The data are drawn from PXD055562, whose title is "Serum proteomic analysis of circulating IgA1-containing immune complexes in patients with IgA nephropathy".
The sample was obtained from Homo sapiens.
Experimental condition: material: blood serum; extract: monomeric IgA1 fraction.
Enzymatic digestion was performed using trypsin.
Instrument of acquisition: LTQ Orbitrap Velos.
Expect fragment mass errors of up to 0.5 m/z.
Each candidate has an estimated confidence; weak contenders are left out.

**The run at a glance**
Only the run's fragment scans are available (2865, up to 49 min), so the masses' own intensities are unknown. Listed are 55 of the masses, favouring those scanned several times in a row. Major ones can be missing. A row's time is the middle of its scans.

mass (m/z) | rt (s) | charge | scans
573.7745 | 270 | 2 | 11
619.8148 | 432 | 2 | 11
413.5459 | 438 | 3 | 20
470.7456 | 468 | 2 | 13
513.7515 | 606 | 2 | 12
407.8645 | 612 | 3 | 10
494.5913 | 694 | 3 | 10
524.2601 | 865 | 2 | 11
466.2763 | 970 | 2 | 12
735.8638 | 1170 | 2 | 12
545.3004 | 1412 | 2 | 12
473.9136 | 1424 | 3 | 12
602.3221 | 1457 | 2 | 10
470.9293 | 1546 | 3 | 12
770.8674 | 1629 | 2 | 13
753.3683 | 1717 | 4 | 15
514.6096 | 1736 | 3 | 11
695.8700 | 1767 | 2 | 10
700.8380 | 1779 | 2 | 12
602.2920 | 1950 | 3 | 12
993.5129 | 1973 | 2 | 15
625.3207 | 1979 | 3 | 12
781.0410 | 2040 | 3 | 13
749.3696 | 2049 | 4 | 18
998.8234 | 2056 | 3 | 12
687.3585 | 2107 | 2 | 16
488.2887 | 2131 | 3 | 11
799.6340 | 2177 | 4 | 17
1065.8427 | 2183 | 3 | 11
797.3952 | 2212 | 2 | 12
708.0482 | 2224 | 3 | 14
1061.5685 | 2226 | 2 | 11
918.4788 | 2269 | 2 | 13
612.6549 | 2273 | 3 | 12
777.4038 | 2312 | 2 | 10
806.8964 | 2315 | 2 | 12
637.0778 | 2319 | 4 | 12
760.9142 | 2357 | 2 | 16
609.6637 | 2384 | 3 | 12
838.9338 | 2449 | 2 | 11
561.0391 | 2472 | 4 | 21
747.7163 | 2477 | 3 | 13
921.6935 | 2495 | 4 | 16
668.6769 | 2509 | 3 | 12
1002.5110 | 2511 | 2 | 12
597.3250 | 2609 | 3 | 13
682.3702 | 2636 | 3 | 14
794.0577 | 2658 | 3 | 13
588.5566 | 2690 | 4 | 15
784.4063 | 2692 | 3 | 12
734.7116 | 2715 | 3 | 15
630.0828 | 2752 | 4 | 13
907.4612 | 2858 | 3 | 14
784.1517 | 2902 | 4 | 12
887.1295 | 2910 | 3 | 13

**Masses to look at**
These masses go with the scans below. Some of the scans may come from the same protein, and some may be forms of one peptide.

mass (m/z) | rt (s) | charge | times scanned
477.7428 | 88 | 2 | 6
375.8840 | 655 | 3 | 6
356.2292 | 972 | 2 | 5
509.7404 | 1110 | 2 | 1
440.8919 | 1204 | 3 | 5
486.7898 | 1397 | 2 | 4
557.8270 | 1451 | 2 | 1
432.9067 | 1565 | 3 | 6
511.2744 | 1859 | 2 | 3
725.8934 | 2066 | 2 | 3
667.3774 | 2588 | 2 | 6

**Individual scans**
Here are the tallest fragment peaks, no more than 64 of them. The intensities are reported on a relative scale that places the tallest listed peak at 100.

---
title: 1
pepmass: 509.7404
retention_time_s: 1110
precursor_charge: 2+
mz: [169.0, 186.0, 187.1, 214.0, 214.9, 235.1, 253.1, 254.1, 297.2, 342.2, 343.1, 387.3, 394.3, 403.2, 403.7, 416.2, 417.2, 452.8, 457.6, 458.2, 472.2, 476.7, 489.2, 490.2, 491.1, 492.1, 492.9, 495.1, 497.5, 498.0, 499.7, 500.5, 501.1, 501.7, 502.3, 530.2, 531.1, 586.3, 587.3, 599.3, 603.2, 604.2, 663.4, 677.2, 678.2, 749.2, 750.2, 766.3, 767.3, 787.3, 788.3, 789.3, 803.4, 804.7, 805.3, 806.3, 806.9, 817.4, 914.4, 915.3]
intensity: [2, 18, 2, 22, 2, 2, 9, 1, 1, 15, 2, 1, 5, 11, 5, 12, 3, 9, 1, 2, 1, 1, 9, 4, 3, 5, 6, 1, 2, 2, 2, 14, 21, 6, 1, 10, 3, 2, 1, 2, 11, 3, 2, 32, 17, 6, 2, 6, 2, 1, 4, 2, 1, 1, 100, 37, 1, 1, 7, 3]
Annotation: 805.3 (y6), 806.3 (y6 isotope), 677.2 (y5), 214.0 (b2), 186.0 (a2), 678.2 (y5 isotope), 342.2 (b3), 500.5 (parent-H2O++), 416.2 (y3), 603.2 (b5), 403.2 (y6++), 530.2 (y4), 452.8 (y7++), 253.1 (y2), 489.2 (b4), 766.3 (b6), 749.2 (b6-NH3), 788.3 (y6-NH3), 417.2 (y3 isotope), 604.2 (b5 isotope), 531.1 (y4 isotope), 586.3 (b5-NH3), 789.3 (y6-NH3 isotope), 750.2 (b6-NH3 isotope), 767.3 (b6 isotope)
Assignment: NVQFNYPH, probability 99%
Source protein: Inter-alpha-trypsin inhibitor heavy chain H2 (ITIH2, P19823)

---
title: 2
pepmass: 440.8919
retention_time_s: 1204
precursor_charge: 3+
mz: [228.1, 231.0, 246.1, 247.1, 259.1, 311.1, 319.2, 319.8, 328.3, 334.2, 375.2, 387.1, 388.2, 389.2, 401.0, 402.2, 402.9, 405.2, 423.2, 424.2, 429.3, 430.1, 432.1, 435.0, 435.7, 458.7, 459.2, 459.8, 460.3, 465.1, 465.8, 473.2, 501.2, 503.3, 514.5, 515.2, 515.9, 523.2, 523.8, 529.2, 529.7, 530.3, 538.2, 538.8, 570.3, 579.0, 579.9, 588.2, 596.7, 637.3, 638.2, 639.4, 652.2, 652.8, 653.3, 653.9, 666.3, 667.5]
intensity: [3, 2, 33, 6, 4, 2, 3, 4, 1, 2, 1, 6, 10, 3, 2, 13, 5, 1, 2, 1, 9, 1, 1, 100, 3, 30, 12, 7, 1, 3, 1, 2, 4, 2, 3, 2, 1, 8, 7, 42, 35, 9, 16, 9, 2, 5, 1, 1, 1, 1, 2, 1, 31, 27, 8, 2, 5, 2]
Annotation: 435.0 (parent-H2O+++), 246.1 (y2), 458.7 (y7++), 538.2 (b8++), 402.2 (y6++), 388.2 (b3-NH3), 387.1 (b3-H2O), 666.3 (y5), 259.1 (b2-NH3), 389.2 (b3-NH3 isotope), 228.1 (y2-H2O), 667.5 (y5 isotope)
Assignment: QFELHYQEVK, probability 99%
Source protein: Inter-alpha-trypsin inhibitor heavy chain H2 (ITIH2, P19823)

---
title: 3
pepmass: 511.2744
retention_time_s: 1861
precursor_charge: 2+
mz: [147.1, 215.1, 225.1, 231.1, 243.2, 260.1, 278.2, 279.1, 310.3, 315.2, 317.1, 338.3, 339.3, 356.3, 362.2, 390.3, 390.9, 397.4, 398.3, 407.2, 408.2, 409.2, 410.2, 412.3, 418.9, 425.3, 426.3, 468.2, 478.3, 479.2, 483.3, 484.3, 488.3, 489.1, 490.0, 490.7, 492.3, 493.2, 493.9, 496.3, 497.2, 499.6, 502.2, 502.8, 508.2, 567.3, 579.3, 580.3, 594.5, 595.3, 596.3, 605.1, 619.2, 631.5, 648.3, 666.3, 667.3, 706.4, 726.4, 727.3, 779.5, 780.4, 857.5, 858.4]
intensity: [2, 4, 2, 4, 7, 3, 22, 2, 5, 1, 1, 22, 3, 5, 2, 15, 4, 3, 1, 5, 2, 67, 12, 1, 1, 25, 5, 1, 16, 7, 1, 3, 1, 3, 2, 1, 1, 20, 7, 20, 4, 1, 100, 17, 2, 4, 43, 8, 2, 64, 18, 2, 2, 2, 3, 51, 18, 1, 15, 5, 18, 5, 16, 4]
Annotation: 390.3 (b3-NH3), 726.4 (y6-NH3), 356.3 (y3-H2O), 407.2 (b3), 727.3 (y6-NH3 isotope), 484.3 (y4-H2O), 648.3 (b5), 408.2 (b3 isotope)
Assignment: YDQLQKAR, probability 75% or NQIVPDAHK, probability 10% or something else, probability 15%
More than one peptide fits the precursor and some of the fragments.
Source protein: Desmoplakin (DSP, P15924), if the peptide is right

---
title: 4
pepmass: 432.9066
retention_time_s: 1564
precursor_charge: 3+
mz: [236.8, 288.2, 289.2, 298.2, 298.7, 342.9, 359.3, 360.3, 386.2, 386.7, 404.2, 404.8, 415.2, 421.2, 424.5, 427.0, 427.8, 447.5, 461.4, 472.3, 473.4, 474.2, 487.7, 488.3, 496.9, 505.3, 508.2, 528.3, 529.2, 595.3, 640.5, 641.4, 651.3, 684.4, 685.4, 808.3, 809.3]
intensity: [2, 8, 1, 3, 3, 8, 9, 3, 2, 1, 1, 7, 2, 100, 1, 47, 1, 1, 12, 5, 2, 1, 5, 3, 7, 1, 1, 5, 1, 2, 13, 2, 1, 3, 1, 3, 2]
Annotation: 427.0 (parent-H2O+++), 359.3 (y3), 342.9 (y6++), 288.2 (y2), 528.3 (y9++), 472.3 (y4), 808.3 (b7-NH3), 684.4 (y6), 360.3 (y3 isotope), 386.2 (y7++), 809.3 (b7-NH3 isotope), 685.4 (y6 isotope)
Assignment: QIFHSPDLAIR, probability 99%
Source protein: Plasma protease C1 inhibitor (SERPING1, P05155)

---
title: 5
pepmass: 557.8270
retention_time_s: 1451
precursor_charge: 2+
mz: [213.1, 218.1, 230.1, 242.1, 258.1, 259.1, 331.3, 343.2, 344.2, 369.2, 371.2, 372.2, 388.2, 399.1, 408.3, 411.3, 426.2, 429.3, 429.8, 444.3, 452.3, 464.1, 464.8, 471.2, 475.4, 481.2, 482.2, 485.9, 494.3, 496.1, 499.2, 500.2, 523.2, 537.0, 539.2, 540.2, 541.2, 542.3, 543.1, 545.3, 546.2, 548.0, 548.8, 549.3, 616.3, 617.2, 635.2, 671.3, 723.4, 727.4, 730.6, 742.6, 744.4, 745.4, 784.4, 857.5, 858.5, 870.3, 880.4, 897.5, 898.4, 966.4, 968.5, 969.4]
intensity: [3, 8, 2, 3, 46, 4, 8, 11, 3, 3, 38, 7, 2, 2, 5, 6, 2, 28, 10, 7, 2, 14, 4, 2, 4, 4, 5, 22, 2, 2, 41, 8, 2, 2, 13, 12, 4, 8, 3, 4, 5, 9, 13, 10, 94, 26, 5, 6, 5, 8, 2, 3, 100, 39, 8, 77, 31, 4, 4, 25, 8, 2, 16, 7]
Annotation: 744.4 (y6), 857.5 (y7), 258.1 (b2), 745.4 (y6 isotope), 371.2 (b3), 858.5 (y7 isotope), 429.3 (y7++), 968.5 (b8), 548.8 (parent-H2O++), 343.2 (a3), 969.4 (b8 isotope), 372.2 (b3 isotope), 242.1 (y2-H2O), 230.1 (a2), 388.2 (y3)
Assignment: EQLIDQKLK, probability 90%
Source protein: Laminin subunit gamma-1 (LAMC1, P11047)

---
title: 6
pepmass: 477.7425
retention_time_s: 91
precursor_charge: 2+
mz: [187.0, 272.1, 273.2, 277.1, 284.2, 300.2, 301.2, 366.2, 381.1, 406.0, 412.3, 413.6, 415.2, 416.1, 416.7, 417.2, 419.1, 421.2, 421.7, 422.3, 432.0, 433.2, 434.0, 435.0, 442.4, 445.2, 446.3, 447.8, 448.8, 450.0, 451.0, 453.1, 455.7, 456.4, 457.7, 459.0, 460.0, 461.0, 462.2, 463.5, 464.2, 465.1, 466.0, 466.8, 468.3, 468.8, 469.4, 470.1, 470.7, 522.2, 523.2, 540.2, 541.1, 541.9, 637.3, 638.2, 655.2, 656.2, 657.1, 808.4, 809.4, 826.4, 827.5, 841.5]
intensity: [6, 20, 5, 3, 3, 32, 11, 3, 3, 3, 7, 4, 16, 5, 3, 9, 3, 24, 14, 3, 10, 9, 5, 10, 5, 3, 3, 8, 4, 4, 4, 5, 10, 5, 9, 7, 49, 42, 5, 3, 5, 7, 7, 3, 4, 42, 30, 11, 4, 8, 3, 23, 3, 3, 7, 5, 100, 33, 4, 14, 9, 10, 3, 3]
Annotation: 655.2 (y5), 468.8 (parent-H2O++), 656.2 (y5 isotope), 300.2 (b2), 421.2 (y6++), 540.2 (y4), 272.1 (a2), 415.2 (b3), 808.4 (b6), 809.4 (b6 isotope), 637.3 (y5-H2O), 412.3 (y3), 416.1 (b3 isotope), 541.1 (y4 isotope), 284.2 (y2), 841.5 (y6)
Assignment: LWDQQHK, probability 99%
Source protein: Plasma protease C1 inhibitor (SERPING1, P05155)

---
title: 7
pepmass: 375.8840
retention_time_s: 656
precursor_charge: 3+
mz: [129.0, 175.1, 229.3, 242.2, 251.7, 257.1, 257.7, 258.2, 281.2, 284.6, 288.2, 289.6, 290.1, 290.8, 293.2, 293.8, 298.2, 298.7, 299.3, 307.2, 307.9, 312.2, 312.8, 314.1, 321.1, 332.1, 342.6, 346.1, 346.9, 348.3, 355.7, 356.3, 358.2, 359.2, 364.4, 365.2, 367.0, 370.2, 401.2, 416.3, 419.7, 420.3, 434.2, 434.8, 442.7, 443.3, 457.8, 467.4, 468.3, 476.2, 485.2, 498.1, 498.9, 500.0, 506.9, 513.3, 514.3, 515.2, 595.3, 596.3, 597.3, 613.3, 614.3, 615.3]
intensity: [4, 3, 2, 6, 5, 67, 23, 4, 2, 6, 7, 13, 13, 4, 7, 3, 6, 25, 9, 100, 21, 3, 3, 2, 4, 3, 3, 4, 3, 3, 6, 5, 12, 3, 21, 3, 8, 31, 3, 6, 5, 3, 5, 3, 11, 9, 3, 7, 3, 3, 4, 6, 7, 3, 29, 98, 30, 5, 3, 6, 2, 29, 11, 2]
Annotation: 307.2 (y5++), 513.3 (b4), 257.1 (b4++), 514.3 (b4 isotope), 613.3 (y5), 614.3 (y5 isotope), 442.7 (y7++), 485.2 (y4)
Assignment: QIRDQQPLK, probability 90%
Source protein: Spermatogenesis-associated protein 31C1 (SPATA31C1, P0DKV0)

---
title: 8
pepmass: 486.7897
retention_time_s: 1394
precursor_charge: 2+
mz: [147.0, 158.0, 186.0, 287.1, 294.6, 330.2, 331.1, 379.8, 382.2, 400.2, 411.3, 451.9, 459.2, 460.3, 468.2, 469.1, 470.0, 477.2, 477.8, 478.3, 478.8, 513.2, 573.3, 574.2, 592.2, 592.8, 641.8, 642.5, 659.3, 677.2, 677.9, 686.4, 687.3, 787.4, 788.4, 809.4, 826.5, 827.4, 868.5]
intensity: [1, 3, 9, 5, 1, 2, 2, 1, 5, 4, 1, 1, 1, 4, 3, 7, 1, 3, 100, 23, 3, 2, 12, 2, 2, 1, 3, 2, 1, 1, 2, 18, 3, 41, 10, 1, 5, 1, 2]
Annotation: 477.8 (parent-H2O++), 573.3 (y5), 186.0 (a2), 826.5 (b8), 287.1 (y5++), 382.2 (b4-H2O), 460.3 (y4), 400.2 (b4), 513.2 (b5), 574.2 (y5 isotope), 827.4 (b8 isotope)
Assignment: NVVSLEALK, probability 95%
Source protein: Zinc finger protein 554 (ZNF554, Q86TJ5)

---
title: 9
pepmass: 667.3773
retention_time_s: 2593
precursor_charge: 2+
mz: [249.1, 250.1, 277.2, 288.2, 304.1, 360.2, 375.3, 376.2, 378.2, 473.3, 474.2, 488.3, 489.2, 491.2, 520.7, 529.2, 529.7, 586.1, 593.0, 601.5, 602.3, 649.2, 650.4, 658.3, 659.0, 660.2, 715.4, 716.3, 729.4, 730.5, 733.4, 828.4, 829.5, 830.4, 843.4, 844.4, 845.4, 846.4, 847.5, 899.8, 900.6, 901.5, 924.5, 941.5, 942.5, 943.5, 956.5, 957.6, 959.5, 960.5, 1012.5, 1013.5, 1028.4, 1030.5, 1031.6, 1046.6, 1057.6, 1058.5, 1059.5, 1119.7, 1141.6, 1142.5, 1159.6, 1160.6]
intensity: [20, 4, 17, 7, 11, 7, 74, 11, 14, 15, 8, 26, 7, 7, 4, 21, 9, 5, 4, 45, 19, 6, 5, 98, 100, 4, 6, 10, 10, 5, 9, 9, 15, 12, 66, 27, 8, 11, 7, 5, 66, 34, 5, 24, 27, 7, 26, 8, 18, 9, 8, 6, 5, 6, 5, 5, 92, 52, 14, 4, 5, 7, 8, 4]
Annotation: 658.3 (parent-H2O++), 1057.6 (y9), 375.3 (y3), 1058.5 (y9 isotope), 942.5 (b8-NH3 or y8-H2O), 941.5 (b8-H2O), 529.2 (y9++), 249.1 (a2), 959.5 (b8), 277.2 (b2), 376.2 (y3 isotope), 1159.6 (b10), 1142.5 (b10-NH3), 288.2 (y2), 1028.4 (b9-H2O), 1046.6 (b9), 1141.6 (b10-H2O), 1160.6 (b10 isotope)
Assignment: YIPETLNKSIR, probability 99%
Source protein: Tyrosine-protein kinase JAK1 (JAK1, P23458)

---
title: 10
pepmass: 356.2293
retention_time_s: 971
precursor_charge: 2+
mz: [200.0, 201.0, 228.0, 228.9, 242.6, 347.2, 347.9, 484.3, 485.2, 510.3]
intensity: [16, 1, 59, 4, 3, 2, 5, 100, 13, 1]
Annotation: 484.3 (y4), 228.0 (b3), 200.0 (a3), 485.2 (y4 isotope), 242.6 (y4++)
Assignment: GGIPVLR, probability 40% or something else, probability 60%
Source protein: F-box only protein 10 (FBXO10, Q9UK96), if the peptide is right

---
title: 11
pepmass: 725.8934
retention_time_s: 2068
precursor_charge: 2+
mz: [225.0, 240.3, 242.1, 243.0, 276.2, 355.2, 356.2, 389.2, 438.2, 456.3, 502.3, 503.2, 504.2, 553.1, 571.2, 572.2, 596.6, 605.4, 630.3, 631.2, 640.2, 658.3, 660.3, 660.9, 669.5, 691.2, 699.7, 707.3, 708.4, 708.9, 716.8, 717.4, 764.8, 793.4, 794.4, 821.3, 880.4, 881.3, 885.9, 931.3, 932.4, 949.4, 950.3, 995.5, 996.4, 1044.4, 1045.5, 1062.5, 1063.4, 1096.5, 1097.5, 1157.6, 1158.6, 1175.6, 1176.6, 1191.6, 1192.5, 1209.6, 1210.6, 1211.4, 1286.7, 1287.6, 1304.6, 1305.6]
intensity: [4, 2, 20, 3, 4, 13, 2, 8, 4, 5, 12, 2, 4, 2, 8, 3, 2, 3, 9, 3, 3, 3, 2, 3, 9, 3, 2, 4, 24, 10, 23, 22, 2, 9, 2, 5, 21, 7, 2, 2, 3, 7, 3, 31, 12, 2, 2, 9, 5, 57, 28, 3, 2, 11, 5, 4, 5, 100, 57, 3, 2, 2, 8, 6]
Annotation: 1209.6 (y10), 1210.6 (y10 isotope), 1096.5 (y9), 1097.5 (y9 isotope), 716.8 (parent-H2O++), 242.1 (b2), 355.2 (b3), 502.3 (b4), 669.5 (y11++), 1304.6 (b11), 949.4 (y8), 1305.6 (b11 isotope), 1192.5 (y10-NH3), 225.0 (b2-NH3), 605.4 (y10++), 950.3 (y8 isotope), 932.4 (y8-NH3), 1287.6 (b11-NH3), 356.2 (b3 isotope), 1286.7 (b11-H2O), 503.2 (y4)
Assignment: LKIFAM(+15.99)PMQDIK, probability 60% or LKIFAMPM(+15.99)QDIK, probability 40%
The site of the modification is ambiguous.
Source protein: Melanoma antigen preferentially expressed in tumors (PRAME, P78395)

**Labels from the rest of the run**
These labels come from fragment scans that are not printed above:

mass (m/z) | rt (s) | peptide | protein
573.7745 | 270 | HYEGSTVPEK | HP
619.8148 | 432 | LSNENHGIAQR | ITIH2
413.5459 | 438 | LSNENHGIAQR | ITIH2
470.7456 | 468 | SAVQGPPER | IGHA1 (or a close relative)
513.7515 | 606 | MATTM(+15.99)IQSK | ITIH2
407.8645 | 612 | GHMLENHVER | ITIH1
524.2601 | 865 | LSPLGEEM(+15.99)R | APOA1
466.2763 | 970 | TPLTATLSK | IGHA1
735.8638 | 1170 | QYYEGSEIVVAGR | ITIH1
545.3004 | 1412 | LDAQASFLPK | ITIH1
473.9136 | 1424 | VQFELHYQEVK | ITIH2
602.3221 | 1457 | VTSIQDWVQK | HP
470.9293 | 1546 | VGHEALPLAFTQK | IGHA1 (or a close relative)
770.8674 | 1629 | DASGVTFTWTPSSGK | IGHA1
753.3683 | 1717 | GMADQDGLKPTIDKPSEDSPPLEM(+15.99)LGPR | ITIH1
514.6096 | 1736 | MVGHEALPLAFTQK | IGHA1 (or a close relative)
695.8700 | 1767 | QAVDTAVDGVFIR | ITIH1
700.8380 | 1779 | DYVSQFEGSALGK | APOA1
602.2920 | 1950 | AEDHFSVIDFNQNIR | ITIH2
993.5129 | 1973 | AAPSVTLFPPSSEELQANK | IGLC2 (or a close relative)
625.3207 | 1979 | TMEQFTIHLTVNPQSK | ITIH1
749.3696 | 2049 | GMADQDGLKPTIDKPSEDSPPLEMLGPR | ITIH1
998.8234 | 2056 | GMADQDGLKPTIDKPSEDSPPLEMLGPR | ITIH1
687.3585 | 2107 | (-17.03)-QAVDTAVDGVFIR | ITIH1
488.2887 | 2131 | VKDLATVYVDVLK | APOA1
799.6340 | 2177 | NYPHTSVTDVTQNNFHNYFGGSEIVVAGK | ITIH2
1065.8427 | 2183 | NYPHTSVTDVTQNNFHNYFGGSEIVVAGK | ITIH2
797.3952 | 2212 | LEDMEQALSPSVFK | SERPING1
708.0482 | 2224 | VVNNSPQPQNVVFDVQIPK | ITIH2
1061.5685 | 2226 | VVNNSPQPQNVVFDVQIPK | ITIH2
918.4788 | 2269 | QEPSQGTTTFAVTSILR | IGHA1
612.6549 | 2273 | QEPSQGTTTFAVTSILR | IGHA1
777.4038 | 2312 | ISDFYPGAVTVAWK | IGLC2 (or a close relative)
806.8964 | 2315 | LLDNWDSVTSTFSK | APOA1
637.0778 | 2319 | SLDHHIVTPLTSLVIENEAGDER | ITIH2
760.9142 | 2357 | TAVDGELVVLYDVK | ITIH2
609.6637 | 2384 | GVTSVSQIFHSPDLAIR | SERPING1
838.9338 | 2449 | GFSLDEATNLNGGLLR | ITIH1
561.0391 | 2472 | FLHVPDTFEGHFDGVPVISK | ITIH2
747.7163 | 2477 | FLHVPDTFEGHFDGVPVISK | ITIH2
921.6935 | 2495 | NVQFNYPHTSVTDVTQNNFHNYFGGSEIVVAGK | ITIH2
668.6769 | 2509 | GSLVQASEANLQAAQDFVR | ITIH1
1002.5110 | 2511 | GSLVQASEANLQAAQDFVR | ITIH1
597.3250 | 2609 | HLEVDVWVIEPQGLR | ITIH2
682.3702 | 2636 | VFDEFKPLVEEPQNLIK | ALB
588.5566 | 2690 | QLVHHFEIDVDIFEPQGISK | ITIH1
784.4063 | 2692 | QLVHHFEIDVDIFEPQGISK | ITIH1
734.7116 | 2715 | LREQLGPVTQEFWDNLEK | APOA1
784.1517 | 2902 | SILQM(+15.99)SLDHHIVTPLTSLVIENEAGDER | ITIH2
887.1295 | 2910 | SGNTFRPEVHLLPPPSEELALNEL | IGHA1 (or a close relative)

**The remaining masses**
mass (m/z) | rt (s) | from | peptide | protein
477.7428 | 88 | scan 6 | LWDQQHK | SERPING1
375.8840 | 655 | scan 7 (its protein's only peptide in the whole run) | QIRDQQPLK | SPATA31C1 (rests on one peptide)
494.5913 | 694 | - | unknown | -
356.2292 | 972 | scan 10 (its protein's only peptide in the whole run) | GGIPVLR (only a guess) | FBXO10, if the peptide is right (rests on one peptide)
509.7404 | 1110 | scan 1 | NVQFNYPH | ITIH2
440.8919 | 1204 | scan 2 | QFELHYQEVK | ITIH2
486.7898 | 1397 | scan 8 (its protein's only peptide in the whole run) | NVVSLEALK | ZNF554 (rests on one peptide)
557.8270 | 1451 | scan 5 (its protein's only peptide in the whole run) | EQLIDQKLK | LAMC1 (rests on one peptide)
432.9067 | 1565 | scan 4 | QIFHSPDLAIR | SERPING1
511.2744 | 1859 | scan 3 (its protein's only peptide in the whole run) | YDQLQKAR (uncertain) | DSP, if the peptide is right (rests on one peptide)
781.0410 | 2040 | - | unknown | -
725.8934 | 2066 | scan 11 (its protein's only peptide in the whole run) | LKIFAM(+15.99)PMQDIK (site uncertain) | PRAME (rests on one peptide)
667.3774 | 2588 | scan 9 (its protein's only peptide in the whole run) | YIPETLNKSIR | JAK1 (rests on one peptide)
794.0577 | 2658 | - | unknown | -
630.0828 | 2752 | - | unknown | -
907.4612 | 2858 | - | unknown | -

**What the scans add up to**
- Scans 1 and 2: 2 peptides of Inter-alpha-trypsin inhibitor heavy chain H2 (ITIH2, P19823). These scans cover residues 178-187 and 500-507 of its 946 residues.
- Scans 4 and 6: 2 peptides of Plasma protease C1 inhibitor (SERPING1, P05155). These scans cover residues 223-233 and 481-487 of its 500 residues.